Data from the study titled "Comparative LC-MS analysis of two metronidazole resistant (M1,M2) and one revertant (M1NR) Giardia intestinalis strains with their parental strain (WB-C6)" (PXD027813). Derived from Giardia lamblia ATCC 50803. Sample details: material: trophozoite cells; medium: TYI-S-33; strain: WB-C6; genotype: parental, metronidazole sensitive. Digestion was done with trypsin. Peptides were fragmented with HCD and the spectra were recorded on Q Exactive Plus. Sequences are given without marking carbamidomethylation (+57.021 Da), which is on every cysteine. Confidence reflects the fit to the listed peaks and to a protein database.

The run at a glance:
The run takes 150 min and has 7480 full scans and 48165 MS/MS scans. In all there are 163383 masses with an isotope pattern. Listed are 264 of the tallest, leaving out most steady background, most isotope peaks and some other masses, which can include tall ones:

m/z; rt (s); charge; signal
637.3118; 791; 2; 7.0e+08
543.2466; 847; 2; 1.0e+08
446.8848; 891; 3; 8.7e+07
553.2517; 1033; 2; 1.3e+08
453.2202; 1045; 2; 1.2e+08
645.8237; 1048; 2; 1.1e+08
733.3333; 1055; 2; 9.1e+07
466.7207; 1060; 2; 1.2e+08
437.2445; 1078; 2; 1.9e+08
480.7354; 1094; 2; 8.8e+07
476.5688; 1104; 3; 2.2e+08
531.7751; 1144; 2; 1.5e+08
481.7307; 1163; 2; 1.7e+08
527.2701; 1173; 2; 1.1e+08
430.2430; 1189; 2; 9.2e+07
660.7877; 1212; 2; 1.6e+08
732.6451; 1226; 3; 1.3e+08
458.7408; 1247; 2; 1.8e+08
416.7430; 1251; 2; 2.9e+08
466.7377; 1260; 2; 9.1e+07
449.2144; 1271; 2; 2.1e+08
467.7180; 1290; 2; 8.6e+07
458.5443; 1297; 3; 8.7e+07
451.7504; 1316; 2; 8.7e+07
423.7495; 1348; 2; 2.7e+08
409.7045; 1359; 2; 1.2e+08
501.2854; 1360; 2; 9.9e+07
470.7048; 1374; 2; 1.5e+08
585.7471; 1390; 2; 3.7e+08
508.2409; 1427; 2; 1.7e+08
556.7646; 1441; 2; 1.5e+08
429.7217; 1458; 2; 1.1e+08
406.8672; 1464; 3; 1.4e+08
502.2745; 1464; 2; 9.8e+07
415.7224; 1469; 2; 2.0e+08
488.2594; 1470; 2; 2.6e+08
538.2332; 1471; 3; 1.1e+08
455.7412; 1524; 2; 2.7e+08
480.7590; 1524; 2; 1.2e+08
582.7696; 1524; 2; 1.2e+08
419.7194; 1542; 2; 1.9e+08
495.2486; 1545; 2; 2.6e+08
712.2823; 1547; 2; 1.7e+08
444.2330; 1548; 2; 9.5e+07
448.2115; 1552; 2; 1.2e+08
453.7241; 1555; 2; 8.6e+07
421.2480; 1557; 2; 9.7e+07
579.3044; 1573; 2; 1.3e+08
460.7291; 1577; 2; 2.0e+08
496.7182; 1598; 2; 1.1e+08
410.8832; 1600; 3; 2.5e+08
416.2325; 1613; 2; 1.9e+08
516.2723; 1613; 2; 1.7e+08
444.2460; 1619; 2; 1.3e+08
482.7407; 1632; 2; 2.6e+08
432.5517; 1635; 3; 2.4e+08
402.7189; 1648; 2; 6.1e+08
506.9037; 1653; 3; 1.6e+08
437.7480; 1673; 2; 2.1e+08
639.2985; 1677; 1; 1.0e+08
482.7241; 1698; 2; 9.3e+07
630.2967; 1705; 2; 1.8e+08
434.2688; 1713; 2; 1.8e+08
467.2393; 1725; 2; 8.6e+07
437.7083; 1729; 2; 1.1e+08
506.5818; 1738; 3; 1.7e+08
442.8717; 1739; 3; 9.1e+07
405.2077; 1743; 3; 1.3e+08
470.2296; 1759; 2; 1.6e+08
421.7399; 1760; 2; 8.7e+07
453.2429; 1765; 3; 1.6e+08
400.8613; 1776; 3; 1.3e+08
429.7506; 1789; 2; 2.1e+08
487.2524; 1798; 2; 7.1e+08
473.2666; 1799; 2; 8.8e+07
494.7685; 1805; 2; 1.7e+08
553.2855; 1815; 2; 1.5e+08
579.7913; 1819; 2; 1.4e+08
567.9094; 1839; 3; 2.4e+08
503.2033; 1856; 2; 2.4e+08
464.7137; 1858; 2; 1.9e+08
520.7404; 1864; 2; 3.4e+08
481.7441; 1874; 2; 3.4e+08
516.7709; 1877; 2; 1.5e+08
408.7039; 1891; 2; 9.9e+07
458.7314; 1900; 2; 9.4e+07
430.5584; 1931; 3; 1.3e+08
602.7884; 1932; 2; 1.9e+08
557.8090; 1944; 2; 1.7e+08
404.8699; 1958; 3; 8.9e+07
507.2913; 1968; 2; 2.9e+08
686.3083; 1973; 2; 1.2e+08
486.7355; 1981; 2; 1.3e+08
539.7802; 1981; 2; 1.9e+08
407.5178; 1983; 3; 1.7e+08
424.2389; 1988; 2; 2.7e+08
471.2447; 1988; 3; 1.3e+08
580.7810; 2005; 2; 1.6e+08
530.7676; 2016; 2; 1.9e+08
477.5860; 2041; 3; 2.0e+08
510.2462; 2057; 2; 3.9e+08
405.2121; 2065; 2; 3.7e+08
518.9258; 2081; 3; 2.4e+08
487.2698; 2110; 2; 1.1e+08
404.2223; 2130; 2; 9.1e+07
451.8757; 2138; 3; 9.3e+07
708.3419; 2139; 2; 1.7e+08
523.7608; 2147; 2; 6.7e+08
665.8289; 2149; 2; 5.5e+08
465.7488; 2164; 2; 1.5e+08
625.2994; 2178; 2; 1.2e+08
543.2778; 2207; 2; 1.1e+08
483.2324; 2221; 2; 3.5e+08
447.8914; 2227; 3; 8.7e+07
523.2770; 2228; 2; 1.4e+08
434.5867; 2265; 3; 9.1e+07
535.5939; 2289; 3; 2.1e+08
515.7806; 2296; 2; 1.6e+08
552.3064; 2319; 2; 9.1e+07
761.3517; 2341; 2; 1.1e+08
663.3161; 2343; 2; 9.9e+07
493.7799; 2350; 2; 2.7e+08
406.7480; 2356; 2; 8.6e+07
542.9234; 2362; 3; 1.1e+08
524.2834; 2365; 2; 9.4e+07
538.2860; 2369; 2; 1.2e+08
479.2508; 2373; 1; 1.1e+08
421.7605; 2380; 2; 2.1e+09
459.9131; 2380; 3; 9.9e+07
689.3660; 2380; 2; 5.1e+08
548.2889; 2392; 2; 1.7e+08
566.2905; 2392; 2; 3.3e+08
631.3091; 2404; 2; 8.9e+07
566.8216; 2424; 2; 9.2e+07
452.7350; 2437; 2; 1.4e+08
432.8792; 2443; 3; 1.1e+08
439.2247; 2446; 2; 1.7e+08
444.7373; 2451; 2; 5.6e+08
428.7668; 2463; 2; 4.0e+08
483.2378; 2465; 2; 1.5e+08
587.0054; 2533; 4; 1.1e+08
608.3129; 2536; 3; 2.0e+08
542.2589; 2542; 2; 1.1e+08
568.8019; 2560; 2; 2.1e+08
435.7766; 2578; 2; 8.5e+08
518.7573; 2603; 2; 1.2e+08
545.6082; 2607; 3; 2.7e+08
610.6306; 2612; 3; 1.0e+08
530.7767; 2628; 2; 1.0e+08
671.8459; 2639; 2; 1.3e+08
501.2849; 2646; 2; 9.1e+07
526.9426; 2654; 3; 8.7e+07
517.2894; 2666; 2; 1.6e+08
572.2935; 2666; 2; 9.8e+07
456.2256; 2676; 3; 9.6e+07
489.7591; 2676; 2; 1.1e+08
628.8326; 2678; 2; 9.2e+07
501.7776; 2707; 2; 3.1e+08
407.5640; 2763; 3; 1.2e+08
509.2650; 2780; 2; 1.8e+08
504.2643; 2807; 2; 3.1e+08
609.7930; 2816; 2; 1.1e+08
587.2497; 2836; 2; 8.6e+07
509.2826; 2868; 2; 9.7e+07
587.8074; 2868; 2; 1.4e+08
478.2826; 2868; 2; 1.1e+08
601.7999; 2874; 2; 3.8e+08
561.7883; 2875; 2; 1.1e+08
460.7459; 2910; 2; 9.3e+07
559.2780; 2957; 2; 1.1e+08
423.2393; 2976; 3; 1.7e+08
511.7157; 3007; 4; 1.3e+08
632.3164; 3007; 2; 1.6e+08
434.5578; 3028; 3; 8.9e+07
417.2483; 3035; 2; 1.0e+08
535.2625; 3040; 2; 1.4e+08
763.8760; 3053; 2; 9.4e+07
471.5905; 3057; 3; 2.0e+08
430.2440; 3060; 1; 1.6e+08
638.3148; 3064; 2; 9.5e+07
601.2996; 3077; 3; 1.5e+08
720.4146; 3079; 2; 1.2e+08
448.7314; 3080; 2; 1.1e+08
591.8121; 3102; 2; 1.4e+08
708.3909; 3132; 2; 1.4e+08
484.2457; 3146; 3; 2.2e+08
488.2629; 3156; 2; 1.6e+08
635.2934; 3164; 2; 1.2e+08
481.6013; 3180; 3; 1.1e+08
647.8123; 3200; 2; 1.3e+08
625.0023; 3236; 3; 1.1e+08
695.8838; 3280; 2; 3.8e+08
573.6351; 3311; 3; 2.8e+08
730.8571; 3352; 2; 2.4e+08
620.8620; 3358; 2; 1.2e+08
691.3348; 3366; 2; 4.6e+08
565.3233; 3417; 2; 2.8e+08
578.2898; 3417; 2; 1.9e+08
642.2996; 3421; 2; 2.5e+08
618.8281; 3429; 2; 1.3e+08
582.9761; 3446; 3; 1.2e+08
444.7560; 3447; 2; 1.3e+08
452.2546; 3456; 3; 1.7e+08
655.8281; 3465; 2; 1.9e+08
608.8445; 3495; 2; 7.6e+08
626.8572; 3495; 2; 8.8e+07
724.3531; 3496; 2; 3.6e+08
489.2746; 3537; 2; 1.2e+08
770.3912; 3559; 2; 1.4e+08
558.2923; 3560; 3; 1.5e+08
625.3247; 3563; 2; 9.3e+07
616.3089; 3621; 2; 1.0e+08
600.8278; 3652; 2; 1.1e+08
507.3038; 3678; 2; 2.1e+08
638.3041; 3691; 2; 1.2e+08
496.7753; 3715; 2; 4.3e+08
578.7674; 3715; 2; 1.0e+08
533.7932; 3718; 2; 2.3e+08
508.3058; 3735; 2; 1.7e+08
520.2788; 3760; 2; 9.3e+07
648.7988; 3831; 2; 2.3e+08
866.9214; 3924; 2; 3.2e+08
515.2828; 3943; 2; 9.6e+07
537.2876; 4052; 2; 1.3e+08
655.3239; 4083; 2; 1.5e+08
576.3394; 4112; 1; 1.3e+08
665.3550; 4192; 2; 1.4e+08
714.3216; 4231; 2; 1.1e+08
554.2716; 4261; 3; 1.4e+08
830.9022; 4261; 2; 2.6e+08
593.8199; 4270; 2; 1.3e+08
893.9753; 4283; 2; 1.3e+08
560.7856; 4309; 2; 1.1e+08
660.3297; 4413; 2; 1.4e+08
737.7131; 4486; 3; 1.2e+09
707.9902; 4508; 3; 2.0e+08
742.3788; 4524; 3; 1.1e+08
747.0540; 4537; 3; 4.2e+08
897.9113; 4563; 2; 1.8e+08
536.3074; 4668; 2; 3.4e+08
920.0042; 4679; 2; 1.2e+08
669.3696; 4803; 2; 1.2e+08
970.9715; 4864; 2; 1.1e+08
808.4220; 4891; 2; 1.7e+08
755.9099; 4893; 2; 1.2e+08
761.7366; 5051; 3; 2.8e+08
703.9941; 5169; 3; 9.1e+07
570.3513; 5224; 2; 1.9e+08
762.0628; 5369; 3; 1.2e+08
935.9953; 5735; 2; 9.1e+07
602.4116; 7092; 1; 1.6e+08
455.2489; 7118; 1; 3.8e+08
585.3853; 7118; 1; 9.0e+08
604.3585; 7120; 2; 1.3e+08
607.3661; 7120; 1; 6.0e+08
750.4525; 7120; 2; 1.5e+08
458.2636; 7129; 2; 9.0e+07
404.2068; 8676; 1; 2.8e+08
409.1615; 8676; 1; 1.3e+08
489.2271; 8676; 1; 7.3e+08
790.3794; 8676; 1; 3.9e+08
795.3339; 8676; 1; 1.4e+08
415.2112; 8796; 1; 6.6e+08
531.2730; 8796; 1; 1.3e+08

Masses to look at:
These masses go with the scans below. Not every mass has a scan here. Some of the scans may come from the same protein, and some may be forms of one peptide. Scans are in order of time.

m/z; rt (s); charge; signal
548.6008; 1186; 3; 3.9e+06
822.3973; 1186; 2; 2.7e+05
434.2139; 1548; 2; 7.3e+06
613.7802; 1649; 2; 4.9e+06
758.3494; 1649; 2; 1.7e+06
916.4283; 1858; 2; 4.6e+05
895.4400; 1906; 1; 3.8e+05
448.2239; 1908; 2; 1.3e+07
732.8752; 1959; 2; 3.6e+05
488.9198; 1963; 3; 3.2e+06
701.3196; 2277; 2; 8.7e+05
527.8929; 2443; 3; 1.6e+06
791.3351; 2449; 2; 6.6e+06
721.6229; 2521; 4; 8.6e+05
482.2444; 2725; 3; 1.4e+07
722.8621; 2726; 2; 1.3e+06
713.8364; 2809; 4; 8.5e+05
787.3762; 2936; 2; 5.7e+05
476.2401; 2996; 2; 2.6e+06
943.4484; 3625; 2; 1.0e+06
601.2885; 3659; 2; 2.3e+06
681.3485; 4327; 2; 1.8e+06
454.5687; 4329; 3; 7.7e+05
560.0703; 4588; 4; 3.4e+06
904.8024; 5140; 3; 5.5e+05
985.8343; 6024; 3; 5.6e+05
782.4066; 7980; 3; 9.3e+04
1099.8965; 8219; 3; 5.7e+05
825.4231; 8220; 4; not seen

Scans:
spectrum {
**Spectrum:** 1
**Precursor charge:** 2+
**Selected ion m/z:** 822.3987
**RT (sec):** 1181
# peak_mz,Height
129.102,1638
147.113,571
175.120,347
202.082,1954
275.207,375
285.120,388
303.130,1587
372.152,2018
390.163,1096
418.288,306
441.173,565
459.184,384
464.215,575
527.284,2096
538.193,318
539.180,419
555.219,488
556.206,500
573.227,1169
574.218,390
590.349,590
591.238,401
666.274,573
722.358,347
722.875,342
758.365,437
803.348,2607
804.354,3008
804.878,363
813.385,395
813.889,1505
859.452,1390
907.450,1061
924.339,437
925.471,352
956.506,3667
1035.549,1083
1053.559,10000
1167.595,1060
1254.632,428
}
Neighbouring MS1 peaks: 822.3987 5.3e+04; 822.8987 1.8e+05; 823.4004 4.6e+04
Matched peaks: y10 (1053.559), y9 (956.506), y10 2+ (527.284), b4-H2O (372.152), b2 (202.082), y1-H2O (129.102), b3 (303.130), prec-NH3 2+ (813.889), y8 (859.452), b6-H2O (573.227), b4 (390.163), y10-H2O (1035.549), y11 (1167.595), y5 (590.349), PPGPD internal (464.215), y1 (147.113), y12 (1254.632), b6 (591.238), prec-H2O 2+ (813.385), b3-H2O (285.120), b5-H2O (459.184), y2 (275.207)
Top candidate: SNTSSNPPGPDSDLKK - very high
Protein: Uncharacterized protein (GL50803_0016478, A8B320)

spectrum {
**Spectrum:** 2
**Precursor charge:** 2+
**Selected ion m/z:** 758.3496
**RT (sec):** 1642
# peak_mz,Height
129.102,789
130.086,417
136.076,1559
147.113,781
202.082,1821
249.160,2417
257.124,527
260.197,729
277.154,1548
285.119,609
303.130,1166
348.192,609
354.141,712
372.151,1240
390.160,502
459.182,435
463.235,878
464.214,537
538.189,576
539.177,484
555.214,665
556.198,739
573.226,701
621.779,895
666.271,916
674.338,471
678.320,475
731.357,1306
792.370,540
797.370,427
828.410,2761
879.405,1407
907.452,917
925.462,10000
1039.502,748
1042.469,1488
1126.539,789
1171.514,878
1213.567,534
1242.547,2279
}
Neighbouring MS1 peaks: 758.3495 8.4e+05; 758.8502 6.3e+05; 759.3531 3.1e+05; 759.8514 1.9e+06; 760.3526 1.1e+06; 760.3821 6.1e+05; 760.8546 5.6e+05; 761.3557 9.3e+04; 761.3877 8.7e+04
Relative to scan 1, the neutral mass is about 128.10 Da lighter. The peaks in common include that scan's b2, b3, b4 and y1. Moved by the same mass, divided by the ion's charge: that scan's y8 to 731.357 (y7 here), y9 to 828.410 (y8 here), y10 to 925.462 (y9 here), y10 2+ to 463.235 (y9 2+ here), y11 to 1039.502 (y10 here).
Matched peaks: y9 (925.462), y8 (828.410), b2 (202.082), y7 (731.357), b4-H2O (372.151), b3 (303.130), y9-H2O (907.452), y9 2+ (463.235), y11 (1126.539), y1-H2O (129.102), y1 (147.113), y10 (1039.502), y2 (260.197), b6-H2O (573.226), b3-H2O (285.119), PPGPD internal (464.214), y12 (1213.567), b4 (390.160), y6 (674.338), b5-H2O (459.182), y1-NH3 (130.086)
Top candidate: SNTSSNPPGPDSDLK - very high
Protein: Uncharacterized protein (GL50803_0016478, A8B320)

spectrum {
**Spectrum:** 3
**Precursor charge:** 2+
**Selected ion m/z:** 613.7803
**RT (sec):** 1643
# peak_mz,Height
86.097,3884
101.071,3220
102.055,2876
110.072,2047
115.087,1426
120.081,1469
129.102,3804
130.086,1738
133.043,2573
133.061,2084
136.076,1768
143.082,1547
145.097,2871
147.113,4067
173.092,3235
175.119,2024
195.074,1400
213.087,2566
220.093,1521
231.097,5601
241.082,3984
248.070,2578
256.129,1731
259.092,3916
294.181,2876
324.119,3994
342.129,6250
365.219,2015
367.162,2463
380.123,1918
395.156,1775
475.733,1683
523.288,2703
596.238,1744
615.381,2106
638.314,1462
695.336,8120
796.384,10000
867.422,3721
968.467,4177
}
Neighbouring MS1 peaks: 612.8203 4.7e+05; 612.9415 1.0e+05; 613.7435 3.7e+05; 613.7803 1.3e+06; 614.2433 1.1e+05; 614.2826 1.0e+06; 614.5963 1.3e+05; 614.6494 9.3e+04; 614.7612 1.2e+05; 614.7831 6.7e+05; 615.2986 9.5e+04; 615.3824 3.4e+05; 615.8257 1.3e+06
Matched peaks: y8 (796.384), y7 (695.336), b3-H2O (342.129), a2 (231.097), y10 (968.467), y1 (147.113), b2-H2O (241.082), b2 (259.092), y1-H2O (129.102), y9 (867.422), TA internal (173.092), a1 (102.055), y2 (294.181), TA-CO internal (145.097), y5 (523.288), y3 (365.219), y1-NH3 (130.086), y10-H2O 2+ (475.733), AA internal (143.082), imm. F (120.081), y6 (638.314), AA-CO internal (115.087)
Top candidate: EETATGDSAAFK - very high
Protein: Uncharacterized protein (GL50803_0016478, A8B320)

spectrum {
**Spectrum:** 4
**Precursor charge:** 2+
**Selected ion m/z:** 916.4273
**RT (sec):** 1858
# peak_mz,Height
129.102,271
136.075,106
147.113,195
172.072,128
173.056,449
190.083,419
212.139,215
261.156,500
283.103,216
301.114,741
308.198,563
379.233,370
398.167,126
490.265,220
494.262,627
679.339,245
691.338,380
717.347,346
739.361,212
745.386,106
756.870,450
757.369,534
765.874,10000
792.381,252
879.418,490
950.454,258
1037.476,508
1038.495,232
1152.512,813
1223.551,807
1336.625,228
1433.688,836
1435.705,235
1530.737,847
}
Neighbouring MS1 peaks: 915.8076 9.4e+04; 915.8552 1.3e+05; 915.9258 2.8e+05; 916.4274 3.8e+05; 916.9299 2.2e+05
Matched peaks: y15 2+ (765.874), y15 (1530.737), y14 (1433.688), y11 (1152.512), y12 (1223.551), b3 (301.114), PPLAD internal (494.262), PPL internal (308.198), y15-H2O 2+ 13C (757.369), y10 (1037.476), y2 (261.156), y8 (879.418), y15-H2O 2+ (756.870), b2 (173.056), y6 (691.338), PPLA internal (379.233), y14 2+ (717.347), y1-H2O (129.102), y9 (950.454), y7 (792.381), b7 (679.339), y13 (1336.625), y4 (490.265), b3-H2O (283.103), y1 (147.113), b4 (398.167)
Top candidate: DGQPPLADSASTSNTQNK at M+1 - very high
Protein: Uncharacterized protein (GL50803_0016478, A8B320)

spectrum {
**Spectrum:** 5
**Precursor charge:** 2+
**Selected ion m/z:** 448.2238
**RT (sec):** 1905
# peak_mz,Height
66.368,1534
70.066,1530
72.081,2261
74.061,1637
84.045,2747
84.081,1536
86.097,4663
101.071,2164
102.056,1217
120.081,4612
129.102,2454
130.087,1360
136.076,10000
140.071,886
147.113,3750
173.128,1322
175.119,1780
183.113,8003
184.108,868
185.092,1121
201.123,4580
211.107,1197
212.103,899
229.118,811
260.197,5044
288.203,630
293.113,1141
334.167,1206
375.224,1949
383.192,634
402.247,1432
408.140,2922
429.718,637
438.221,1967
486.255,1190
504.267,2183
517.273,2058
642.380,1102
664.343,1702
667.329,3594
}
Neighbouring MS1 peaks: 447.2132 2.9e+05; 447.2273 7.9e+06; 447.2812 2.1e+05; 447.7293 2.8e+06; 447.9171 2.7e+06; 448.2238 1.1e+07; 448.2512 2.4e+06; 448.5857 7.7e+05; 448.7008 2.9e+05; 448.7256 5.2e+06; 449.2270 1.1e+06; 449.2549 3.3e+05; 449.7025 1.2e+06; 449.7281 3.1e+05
Matched peaks: imm. Y (136.076), y2 (260.197), imm. L/I (86.097), a2 (201.123), y1 (147.113), y5 (667.329), YED internal (408.140), imm. E-H2O (84.045), y1-H2O (129.102), imm. V (72.081), y4 (504.267), y3 (375.224), imm. K-NH3 (84.081), y1-NH3 (130.087), a1 (102.056), y5 2+ (334.167), b2-H2O (211.107), y4-H2O (486.255), YE internal (293.113), b2 (229.118)
Top candidate: EVYEDIK - very high
Protein: deoxyribose-phosphate aldolase (GL50803_0015127, E2RTX0)

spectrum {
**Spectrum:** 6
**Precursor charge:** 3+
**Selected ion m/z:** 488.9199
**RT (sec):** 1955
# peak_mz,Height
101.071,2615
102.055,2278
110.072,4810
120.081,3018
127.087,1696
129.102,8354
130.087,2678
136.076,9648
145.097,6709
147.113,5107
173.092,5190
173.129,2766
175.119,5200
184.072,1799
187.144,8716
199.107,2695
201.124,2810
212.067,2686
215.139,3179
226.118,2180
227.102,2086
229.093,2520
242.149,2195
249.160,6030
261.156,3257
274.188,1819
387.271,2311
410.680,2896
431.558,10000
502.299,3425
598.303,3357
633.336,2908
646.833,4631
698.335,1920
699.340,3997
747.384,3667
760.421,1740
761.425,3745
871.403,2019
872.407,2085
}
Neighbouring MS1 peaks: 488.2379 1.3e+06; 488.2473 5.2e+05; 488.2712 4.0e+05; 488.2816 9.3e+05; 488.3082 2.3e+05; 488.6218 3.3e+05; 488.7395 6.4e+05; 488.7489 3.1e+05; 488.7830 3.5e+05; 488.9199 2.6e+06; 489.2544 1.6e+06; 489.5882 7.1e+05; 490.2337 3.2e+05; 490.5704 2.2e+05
Matched peaks: y11 3+ (431.558), y1-H2O (129.102), a2 (145.097), b2 (173.092), y1 (147.113), imm. H (110.072), y11 2+ (646.833), y10 2+ (598.303), y2 (261.156), y1-NH3 (130.087), imm. Q (101.071), imm. E (102.055), a3 (242.149)
Top candidate: ATPEEQAHQVINK - high
Protein: Uncharacterized protein (GL50803_0024279, A8BWU7)

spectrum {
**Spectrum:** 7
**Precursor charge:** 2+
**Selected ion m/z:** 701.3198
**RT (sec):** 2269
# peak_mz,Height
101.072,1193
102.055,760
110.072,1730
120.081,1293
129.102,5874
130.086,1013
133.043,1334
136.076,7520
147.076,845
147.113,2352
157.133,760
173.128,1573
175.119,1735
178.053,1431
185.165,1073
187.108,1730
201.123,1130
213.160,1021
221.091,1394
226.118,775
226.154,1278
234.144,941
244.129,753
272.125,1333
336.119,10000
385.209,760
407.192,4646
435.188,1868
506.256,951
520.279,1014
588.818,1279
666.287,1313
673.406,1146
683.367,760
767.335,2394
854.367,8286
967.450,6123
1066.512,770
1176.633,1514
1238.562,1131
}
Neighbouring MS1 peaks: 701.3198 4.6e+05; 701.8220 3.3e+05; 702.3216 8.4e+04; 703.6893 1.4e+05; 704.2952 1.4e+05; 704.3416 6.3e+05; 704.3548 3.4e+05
Matched peaks: b3 (336.119), y8 (854.367), imm. Y (136.076), y9 (967.450), y1-H2O (129.102), a4 (407.192), y7 (767.335), y1 (147.113), b4 (435.188), LS-CO internal (173.128), b2 (221.091), imm. C(cam) (133.043), GDV internal (272.125), y6 (666.287), y12 (1238.562), LS internal (201.123), VL-CO internal (185.165), VL internal (213.160), y1-NH3 (130.086), y5 (506.256), y2 (234.144), y10 (1066.512), GDVL internal (385.209)
Top candidate: YGDVLSTCSNASK - very high
Protein: Uncharacterized protein (GL50803_0024279, A8BWU7)

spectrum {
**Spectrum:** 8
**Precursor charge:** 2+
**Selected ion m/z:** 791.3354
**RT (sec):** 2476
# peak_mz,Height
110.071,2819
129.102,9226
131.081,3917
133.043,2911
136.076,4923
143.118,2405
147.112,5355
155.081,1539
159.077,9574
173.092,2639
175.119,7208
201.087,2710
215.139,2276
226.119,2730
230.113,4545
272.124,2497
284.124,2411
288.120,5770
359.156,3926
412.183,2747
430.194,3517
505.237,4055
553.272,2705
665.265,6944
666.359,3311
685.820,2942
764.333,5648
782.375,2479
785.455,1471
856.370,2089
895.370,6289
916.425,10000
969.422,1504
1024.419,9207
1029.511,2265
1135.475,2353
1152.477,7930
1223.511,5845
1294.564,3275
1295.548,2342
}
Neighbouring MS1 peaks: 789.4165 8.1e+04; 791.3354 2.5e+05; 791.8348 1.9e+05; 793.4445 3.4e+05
Matched peaks: b2 (159.077), y9 (1024.419), y10 (1152.477), y1 (175.119), y6 (665.265), y8 (895.370), y11 (1223.511), b3 (288.120), y7 (764.333), y5 (505.237), b4 (359.156), a2 (131.081), b5 (430.194), imm. C(cam) (133.043), b5-H2O (412.183), AE internal (201.087), AE-CO internal (173.092), AEA internal (272.124)
Top candidate: SAEAAQEMVCSGADR - very high
Protein: deoxyribose-phosphate aldolase (GL50803_0015127, E2RTX0)
Another precursor seems to contribute: TGAVSHLPADDELEK [z=2] - y1 (147.112), b3 (230.113), b6 (553.272), b7 (666.359), y8 (916.425), y9 (1029.511)

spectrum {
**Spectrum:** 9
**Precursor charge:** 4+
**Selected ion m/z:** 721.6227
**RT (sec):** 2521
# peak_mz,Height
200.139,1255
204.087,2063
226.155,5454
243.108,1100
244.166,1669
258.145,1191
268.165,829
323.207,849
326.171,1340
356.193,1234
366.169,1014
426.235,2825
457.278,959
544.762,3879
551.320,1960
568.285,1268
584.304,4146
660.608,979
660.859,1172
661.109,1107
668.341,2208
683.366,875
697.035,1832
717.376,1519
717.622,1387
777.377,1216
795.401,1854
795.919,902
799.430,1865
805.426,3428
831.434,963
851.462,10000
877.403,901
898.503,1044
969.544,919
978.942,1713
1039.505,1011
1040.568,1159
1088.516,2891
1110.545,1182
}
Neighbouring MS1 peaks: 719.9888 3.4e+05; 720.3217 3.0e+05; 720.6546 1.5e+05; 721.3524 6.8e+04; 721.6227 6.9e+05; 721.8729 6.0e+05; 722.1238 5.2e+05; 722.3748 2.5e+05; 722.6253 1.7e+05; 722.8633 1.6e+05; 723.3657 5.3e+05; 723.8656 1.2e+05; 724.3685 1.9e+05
Matched peaks: y8 (851.462), y2-H2O (226.155), y5 (584.304), y23 3+ (805.426), y8 2+ (426.235), PKPVE internal (551.320), y20 3+ (697.035), y2 (244.166), PVE internal (326.171), b7-H2O (777.377), SVA internal (258.145), y25 4+ 13C (660.859), y25 4+ 13C2 (661.109), y25 4+ (660.608), y6 (683.366), PKP internal (323.207), PAV internal (268.165)
Top candidate: EDPKPVEPPKQDTSVADAKPAVPDQPK - low
Protein: Uncharacterized protein (GL50803_0016478, A8B320), if the peptide is right

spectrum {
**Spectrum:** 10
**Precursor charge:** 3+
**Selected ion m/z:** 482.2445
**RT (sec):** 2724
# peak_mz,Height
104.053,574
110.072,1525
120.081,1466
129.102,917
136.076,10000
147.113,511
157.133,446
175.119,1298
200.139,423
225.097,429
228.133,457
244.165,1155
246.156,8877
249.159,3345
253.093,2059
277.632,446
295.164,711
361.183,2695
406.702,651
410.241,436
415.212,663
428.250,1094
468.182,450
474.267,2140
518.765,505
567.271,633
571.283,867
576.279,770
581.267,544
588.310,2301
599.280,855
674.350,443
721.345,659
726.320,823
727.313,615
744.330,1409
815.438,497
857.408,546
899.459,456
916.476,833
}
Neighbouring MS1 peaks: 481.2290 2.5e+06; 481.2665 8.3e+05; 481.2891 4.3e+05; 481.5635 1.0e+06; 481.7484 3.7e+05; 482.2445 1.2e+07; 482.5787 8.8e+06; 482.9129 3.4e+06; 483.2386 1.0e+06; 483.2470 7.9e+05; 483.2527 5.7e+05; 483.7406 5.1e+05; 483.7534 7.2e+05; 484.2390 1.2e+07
Matched peaks: imm. Y (136.076), y2 (246.156), a2 (249.159), y3 (361.183), y5 (588.310), y4 (474.267), DH internal (253.093), imm. H (110.072), b6 (744.330), y1 (175.119), y5-NH3 (571.283), y8 (916.476), b6-H2O (726.320), y10-NH3 2+ (576.279), b7 (857.408), y9-NH3 2+ (518.765), y7 (815.438), NL internal (228.133), y8-NH3 (899.459), DHTN internal (468.182), DH-CO internal (225.097), NL-CO internal (200.139)
Top candidate: YIDHTNLNLDAR - very high
Protein: deoxyribose-phosphate aldolase (GL50803_0015127, E2RTX0)

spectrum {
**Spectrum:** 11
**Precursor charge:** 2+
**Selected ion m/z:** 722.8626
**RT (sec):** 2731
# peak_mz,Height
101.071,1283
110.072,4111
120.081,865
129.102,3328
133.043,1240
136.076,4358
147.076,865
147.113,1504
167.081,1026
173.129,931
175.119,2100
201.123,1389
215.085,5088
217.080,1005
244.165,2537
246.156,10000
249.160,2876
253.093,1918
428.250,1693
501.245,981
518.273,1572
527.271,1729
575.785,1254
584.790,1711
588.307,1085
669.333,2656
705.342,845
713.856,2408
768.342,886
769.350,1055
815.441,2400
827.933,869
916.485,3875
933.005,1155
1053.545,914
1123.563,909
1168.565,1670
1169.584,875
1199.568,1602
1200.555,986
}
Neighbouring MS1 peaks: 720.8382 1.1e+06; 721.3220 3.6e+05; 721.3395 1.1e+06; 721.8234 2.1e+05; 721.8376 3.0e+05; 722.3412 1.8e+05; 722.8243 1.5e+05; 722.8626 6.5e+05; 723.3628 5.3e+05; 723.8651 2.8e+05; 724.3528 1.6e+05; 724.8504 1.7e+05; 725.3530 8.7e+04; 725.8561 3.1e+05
The same neutral mass as scan 10, at another charge and at about the same time. The peaks in common include scan 10's y1, y2, y5, y7 and y8.
Matched peaks: y2 (246.156), imm. Y (136.076), imm. H (110.072), y8 (916.485), a2 (249.160), prec-H2O 2+ (713.856), y7 (815.441), y1 (175.119), DH internal (253.093), y9 2+ (527.271), y10 2+ (584.790), y10 (1168.565), b10 (1199.568), y9-H2O 2+ (518.273), y10-H2O 2+ (575.785), y5 (588.307), y9 (1053.545)
Top candidate: YIDHTNLNLDAR - very high
Protein: deoxyribose-phosphate aldolase (GL50803_0015127, E2RTX0)

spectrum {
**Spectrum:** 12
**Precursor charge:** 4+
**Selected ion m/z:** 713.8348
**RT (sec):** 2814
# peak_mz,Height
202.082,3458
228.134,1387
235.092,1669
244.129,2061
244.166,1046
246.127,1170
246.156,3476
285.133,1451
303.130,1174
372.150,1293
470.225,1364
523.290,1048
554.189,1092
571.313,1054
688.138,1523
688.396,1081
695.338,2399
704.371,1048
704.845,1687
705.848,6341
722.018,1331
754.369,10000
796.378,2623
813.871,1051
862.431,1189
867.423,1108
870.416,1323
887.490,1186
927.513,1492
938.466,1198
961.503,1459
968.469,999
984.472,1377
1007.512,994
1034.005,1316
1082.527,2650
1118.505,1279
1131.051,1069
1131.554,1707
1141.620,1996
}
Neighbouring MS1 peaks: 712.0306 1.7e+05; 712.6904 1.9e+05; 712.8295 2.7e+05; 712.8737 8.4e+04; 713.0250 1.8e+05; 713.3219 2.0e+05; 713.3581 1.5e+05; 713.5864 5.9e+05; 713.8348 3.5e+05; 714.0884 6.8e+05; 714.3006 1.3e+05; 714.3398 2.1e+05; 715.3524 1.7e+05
Matched peaks: y22 3+ (754.369), b2 (202.082), y21 2+ (1082.527), y8 (796.378), y7 (695.338), y22 2+ 13C (1131.554), y21 3+ (722.018), y20 2+ (1034.005), b4-H2O (372.150), b3 (303.130), y9 (867.423), y22 2+ (1131.051), y5 (523.290), y10 (968.469)
Top candidate: SNTSSNPPGPDSDLKKEETATGDSAAFK at M+1 - moderate; or SNTSSN(+0.98)PPGPDSDLKKEETATGDSAAFK - very low
The extra dalton could be deamidation or an isotope peak.
Protein: Uncharacterized protein (GL50803_0016478, A8B320)

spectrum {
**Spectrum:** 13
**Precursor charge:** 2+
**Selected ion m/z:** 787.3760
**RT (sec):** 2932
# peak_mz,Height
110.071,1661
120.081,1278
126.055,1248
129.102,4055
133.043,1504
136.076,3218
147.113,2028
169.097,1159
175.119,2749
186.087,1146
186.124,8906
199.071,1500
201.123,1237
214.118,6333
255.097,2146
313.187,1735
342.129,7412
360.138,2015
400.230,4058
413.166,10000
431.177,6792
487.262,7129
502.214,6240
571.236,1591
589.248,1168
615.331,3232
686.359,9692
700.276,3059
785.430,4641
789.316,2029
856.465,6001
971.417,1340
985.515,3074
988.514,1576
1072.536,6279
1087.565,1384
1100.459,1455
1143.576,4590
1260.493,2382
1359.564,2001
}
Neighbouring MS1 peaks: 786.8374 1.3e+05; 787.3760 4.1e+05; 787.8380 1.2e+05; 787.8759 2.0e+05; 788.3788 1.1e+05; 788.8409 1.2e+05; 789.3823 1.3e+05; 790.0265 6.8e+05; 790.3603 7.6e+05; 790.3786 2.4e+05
Matched peaks: b4-H2O (413.166), y6 (686.359), b3-H2O (342.129), y4 (487.262), b4 (431.177), y10 (1072.536), b5 (502.214), y8 (856.465), y7 (785.430), y11 (1143.576), y3 (400.230), y9 (985.515), b7-H2O (700.276), y1 (175.119), b2-H2O (255.097), b3 (360.138), b6-H2O (571.236), b6 (589.248)
Top candidate: (+42.01)-TESAASEAVAQSPQR - very high
Protein: Macro domain-containing protein (GL50803_0014730, A8B9L0)

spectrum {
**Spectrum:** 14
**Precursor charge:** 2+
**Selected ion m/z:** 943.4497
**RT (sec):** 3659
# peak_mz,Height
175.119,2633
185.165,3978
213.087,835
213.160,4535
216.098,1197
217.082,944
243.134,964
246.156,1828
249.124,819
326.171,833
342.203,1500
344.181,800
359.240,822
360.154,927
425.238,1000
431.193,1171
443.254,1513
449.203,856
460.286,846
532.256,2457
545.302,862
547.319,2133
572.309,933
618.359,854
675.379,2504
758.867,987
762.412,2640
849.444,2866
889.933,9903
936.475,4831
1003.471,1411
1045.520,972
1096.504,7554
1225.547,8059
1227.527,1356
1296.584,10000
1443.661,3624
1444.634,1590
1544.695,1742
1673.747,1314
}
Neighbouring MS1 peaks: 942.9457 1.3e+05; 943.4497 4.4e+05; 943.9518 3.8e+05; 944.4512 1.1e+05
Matched peaks: y13 (1296.584), y12 (1225.547), y11 (1096.504), y10 (936.475), b2 (213.160), a2 (185.165), y14 (1443.661), y9 (849.444), y8 (762.412), y1 (175.119), y7 (675.379), y5 (547.319), y2 (246.156), y15 (1544.695), b4 (443.254), b3 (342.203), y16 (1673.747), SGA internal (216.098), b4-H2O (425.238), LE internal (243.134), b5-H2O (572.309), ETFA internal (449.203), y6 (618.359), y4 (460.286), LET-H2O internal (326.171), y3 (359.240), TF internal (249.124), LET internal (344.181)
Top candidate: VLETFAECSSSGASTIAR - very high
Protein: Uncharacterized protein (GL50803_0024279, A8BWU7)

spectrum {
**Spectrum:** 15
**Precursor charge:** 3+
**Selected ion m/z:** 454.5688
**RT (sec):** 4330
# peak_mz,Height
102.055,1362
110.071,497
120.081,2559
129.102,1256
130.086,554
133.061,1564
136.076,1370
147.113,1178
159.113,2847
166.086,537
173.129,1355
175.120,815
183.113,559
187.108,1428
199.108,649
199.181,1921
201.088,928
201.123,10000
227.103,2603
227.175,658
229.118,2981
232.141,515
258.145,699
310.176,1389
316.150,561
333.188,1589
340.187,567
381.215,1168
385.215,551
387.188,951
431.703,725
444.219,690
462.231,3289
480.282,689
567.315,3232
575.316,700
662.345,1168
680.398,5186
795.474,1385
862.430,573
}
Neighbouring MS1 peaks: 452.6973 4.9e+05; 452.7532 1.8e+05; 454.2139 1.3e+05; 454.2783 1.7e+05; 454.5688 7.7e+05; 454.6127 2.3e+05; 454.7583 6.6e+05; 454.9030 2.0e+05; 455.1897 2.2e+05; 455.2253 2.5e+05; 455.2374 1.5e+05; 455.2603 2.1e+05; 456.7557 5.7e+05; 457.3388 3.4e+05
Matched peaks: y4 (462.231), a2 (159.113), y3 (333.188), b2 (187.108), imm. E (102.055), y6 (662.345), b4 (387.188), y1 (175.120), y5 (575.316), y4-H2O (444.219), y8 (862.430), b3 (316.150), y2 (232.141)
Top candidate: SVEAIAESIETGR - very high
Protein: Uncharacterized protein (GL50803_0024279, A8BWU7)

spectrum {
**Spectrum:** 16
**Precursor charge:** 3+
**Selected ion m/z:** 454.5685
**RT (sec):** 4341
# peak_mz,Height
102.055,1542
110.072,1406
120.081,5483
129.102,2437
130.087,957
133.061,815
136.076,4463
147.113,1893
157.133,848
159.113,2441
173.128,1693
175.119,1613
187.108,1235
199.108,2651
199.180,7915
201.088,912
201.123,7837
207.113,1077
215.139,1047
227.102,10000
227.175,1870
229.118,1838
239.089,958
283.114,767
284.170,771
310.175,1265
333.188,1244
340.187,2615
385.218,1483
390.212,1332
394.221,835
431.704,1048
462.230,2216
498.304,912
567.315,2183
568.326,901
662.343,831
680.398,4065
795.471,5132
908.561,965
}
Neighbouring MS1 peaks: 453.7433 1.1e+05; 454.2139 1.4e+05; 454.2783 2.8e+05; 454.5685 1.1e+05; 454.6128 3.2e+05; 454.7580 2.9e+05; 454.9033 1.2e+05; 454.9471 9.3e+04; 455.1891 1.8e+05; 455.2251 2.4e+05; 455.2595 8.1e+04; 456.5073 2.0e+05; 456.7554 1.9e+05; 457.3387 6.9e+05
The same precursor as scan 15 and at about the same time. Recurring here: scan 15's b2, y1, y3, y4 and y6.
Matched peaks: a2 (159.113), y4 (462.230), y1 (175.119), imm. E (102.055), y3 (333.188), b2 (187.108), y6 (662.343)
Top candidate: SVEAIAESIETGR - high
Protein: Uncharacterized protein (GL50803_0024279, A8BWU7)

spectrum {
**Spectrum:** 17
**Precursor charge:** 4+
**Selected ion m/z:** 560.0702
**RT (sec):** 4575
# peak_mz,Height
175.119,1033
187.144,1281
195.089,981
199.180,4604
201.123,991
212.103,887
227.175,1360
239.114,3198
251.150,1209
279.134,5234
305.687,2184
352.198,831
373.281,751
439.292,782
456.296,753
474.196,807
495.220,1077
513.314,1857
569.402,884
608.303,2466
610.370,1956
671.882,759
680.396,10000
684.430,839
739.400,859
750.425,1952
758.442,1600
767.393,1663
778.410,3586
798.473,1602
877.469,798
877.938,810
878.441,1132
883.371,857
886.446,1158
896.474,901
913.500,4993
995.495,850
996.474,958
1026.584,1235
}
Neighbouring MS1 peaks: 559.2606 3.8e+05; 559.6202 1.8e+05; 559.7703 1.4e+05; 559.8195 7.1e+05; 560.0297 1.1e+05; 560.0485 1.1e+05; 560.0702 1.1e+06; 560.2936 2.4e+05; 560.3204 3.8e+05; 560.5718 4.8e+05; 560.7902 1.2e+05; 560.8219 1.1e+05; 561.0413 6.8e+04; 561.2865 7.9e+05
Matched peaks: y13 2+ (680.396), LL-CO internal (199.180), b7 (778.410), b5 (608.303), y6 2+ (305.687), y6 (610.370), y5 (513.314), y15 2+ (758.442), LL internal (227.175), b2 (251.150), b4 (495.220), y1 (175.119), NP internal (212.103), a3 (352.198), y13-NH3 2+ (671.882), y4 (456.296)
Top candidate: HLEDLLGVPVRPSVNPGALPR at M+1 - very high
Protein: deoxyribose-phosphate aldolase (GL50803_0015127, E2RTX0)

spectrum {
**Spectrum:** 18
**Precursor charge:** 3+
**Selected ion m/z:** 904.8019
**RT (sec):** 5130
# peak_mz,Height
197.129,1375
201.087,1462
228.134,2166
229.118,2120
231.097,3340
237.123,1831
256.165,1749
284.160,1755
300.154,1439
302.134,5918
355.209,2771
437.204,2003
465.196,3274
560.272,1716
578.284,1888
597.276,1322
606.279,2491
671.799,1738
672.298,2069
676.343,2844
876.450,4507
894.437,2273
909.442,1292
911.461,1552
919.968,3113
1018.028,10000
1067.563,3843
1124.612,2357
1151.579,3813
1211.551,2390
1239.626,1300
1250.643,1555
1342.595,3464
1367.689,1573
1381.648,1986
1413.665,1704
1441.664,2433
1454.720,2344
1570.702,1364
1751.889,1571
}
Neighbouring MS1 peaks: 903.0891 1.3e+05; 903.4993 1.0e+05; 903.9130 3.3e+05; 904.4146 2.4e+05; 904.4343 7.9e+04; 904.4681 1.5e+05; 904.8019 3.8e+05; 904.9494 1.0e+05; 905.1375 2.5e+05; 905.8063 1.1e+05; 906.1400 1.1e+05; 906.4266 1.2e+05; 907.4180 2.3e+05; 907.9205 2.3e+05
Matched peaks: y21 2+ (1018.028), b3 (302.134), y18 2+ (876.450), b2 (231.097), b4 (465.196), y19 2+ (919.968), y3 (355.209), y11 (1124.612), y15 (1454.720), EV internal (229.118), a4 (437.204), b5 (578.284), PVS internal (284.160), b5-H2O (560.272), y14 (1367.689), y18 (1751.889), y19-NH3 2+ (911.461), EA internal (201.087), VP internal (197.129), y12 (1239.626)
Top candidate: TEAYIVPVSPSLSGADGSEVNALVHAK at M+1 - very high
Protein: Macro domain-containing protein (GL50803_0014730, A8B9L0)

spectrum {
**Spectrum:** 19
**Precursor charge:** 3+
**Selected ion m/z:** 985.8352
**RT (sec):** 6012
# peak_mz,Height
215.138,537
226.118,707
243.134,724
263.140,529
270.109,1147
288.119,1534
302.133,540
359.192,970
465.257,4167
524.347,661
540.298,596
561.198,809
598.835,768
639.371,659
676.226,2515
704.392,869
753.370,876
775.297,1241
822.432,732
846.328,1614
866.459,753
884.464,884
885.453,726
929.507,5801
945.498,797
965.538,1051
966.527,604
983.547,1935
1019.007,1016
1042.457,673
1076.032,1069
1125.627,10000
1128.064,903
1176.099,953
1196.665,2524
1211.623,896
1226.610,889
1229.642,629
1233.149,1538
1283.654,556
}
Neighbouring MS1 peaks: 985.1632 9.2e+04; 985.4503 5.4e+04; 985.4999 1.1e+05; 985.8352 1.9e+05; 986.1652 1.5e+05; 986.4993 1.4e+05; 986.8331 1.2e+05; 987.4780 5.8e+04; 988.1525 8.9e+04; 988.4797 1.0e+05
Matched peaks: y10 (1125.627), y8 (929.507), y8 2+ (465.257), y11 (1196.665), PTCSDD internal (676.226), b10 (983.547), b10-H2O (965.538), b9 (884.464), b8-H2O (753.370), y6 (704.392), PTCSD internal (561.198), y11 2+ (598.835), b9-H2O (866.459), EL internal (243.134), PQ internal (226.118), PLTLV internal (524.347), y12-H2O 2+ (639.371), SVD internal (302.133), LT internal (215.138)
Top candidate: SASVDPLTLVPTCSDDVAPVPQSSELLR at M+2 - low
Protein: Uncharacterized protein (GL50803_0024279, A8BWU7), if the peptide is right

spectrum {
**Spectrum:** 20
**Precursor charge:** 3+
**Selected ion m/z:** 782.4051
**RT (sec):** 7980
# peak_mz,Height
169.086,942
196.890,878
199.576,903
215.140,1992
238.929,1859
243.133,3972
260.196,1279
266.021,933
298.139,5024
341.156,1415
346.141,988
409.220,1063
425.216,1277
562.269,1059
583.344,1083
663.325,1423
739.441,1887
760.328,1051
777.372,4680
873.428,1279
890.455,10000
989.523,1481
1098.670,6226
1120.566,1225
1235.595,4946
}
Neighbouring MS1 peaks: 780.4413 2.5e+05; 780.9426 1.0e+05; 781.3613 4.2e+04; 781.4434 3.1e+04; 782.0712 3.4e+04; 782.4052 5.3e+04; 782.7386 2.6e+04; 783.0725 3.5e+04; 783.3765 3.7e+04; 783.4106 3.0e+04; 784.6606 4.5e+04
Matched peaks: y7 (890.455), y10 (1235.595), y6 (777.372), b2 (243.133), a2 (215.140), b7 (739.441), y8 (989.523), y5 (663.325), y2 (260.196), y7-NH3 (873.428), y9 (1120.566), b5 (583.344), DMV internal (346.141)
Top candidate: ELVQLGVQEIDMVINCGWLK at M+1 - very high
Protein: deoxyribose-phosphate aldolase (GL50803_0015127, E2RTX0)

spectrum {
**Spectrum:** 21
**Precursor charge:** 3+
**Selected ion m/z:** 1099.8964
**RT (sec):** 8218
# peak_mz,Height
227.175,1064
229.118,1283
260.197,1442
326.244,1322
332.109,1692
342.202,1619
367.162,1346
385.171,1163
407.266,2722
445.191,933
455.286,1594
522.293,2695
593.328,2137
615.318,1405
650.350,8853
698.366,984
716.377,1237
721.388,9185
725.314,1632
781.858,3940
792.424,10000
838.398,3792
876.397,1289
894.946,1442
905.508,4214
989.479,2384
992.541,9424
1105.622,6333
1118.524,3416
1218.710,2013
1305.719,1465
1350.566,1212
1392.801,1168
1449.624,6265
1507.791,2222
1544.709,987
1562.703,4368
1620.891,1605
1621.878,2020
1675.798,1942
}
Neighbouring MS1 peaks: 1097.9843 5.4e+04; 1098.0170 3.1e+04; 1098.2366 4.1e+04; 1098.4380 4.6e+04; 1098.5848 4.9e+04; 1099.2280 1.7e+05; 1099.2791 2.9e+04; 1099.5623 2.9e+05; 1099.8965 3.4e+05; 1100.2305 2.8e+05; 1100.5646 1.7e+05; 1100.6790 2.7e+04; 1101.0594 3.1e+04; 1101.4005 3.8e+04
Matched peaks: y8 (792.424), y10 (992.541), y7 (721.388), y6 (650.350), y11 (1105.622), b12 (1449.624), b13 (1562.703), y9 (905.508), b9 (1118.524), y3 (407.266), y4 (522.293), b8 (989.479), y15 (1507.791), y5 (593.328), y12 (1218.710), b14 (1675.798), TDD internal (332.109), DLI internal (342.202), y16 (1620.891), b4 (455.286), y2 (260.197), b5 (615.318), b3 (326.244), b7 (876.397), DL internal (229.118), IL internal (227.175), b13-H2O (1544.709), TDDL internal (445.191)
Top candidate: VILECTCLETDDLIIDSSLLSLAAGADFIK at M+2 - very high
Protein: deoxyribose-phosphate aldolase (GL50803_0015127, E2RTX0)

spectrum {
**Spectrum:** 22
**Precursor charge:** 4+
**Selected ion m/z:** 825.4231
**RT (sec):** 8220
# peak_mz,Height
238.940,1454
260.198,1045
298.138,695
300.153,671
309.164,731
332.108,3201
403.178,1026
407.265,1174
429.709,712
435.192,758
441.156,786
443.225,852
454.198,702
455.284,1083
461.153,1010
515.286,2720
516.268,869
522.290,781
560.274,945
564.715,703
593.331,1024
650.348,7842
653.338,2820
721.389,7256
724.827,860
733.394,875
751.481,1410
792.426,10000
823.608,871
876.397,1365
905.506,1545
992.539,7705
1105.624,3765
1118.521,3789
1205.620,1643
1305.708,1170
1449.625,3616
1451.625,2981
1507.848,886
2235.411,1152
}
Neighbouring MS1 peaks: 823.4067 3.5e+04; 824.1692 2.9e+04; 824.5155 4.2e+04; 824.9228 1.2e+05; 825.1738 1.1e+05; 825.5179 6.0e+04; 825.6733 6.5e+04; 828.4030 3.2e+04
Matched peaks: y8 (792.426), y6 (650.348), y10 (992.539), y7 (721.389), b9 (1118.521), y11 (1105.624), b12 (1449.625), TDD internal (332.108), y9 (905.506), b7 (876.397), y3 (407.265), b4 (455.284), y2 (260.198), y5 (593.331), ETDD internal (461.153), y4 (522.290)
Top candidate: VILECTCLETDDLIIDSSLLSLAAGADFIK at M+3 - high
Protein: deoxyribose-phosphate aldolase (GL50803_0015127, E2RTX0)

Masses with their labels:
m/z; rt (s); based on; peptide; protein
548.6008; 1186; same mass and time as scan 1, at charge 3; SNTSSNPPGPDSDLKK; Uncharacterized protein (A8B320)
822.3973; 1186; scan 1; SNTSSNPPGPDSDLKK; Uncharacterized protein (A8B320)
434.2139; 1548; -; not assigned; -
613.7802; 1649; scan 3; EETATGDSAAFK; Uncharacterized protein (A8B320)
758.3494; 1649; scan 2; SNTSSNPPGPDSDLK; Uncharacterized protein (A8B320)
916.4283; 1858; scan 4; DGQPPLADSASTSNTQNK at M+1; Uncharacterized protein (A8B320)
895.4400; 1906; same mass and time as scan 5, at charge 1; EVYEDIK; deoxyribose-phosphate aldolase (E2RTX0)
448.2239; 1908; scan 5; EVYEDIK; deoxyribose-phosphate aldolase (E2RTX0)
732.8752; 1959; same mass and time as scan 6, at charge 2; ATPEEQAHQVINK; Uncharacterized protein (A8BWU7)
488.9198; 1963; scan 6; ATPEEQAHQVINK; Uncharacterized protein (A8BWU7)
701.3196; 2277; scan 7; YGDVLSTCSNASK; Uncharacterized protein (A8BWU7)
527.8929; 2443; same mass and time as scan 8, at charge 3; SAEAAQEMVCSGADR; deoxyribose-phosphate aldolase (E2RTX0)
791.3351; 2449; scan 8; SAEAAQEMVCSGADR; deoxyribose-phosphate aldolase (E2RTX0)
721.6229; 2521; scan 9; EDPKPVEPPKQDTSVADAKPAVPDQPK (uncertain); Uncharacterized protein (A8B320), if the peptide is right
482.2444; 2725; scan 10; YIDHTNLNLDAR; deoxyribose-phosphate aldolase (E2RTX0)
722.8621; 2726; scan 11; YIDHTNLNLDAR; deoxyribose-phosphate aldolase (E2RTX0)
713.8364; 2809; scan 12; SNTSSNPPGPDSDLKKEETATGDSAAFK at M+1 (uncertain); Uncharacterized protein (A8B320)
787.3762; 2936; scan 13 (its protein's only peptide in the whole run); (+42.01)-TESAASEAVAQSPQR; Macro domain-containing protein (A8B9L0) (rests on one peptide)
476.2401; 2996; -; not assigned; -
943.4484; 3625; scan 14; VLETFAECSSSGASTIAR; Uncharacterized protein (A8BWU7)
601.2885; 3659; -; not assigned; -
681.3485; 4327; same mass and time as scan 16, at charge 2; SVEAIAESIETGR; Uncharacterized protein (A8BWU7)
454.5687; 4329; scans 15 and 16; SVEAIAESIETGR; Uncharacterized protein (A8BWU7)
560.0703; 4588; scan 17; HLEDLLGVPVRPSVNPGALPR at M+1; deoxyribose-phosphate aldolase (E2RTX0)
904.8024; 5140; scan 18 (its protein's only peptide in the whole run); TEAYIVPVSPSLSGADGSEVNALVHAK at M+1; Macro domain-containing protein (A8B9L0) (rests on one peptide)
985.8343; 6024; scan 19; SASVDPLTLVPTCSDDVAPVPQSSELLR at M+2 (uncertain); Uncharacterized protein (A8BWU7), if the peptide is right
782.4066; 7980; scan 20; ELVQLGVQEIDMVINCGWLK at M+1; deoxyribose-phosphate aldolase (E2RTX0)
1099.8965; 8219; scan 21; VILECTCLETDDLIIDSSLLSLAAGADFIK at M+2; deoxyribose-phosphate aldolase (E2RTX0)
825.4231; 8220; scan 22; VILECTCLETDDLIIDSSLLSLAAGADFIK at M+3; deoxyribose-phosphate aldolase (E2RTX0)

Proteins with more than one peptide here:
- Scans 1, 2, 3, 4 and 12: 5 peptides of Uncharacterized protein (GL50803_0016478, A8B320). These scans cover residues 386-403 and 420-447 of its 628 residues. Scan 9 may belong here too.
- Scans 5, 8, 10, 11, 17, 20, 21 and 22: 6 peptides of deoxyribose-phosphate aldolase (GL50803_0015127, E2RTX0). These scans cover residues 14-34, 43-54, 116-135, 141-147, 164-193 and 230-244 of its 258 residues.
- Scans 6, 7, 14, 15 and 16: 4 peptides of Uncharacterized protein (GL50803_0024279, A8BWU7). These scans cover residues 34-59, 96-113 and 373-385 of its 793 residues. Scan 19 may belong here too.
- Scans 13 and 18: 2 peptides of Macro domain-containing protein (GL50803_0014730, A8B9L0). These scans cover residues 2-16 and 141-167 of its 364 residues.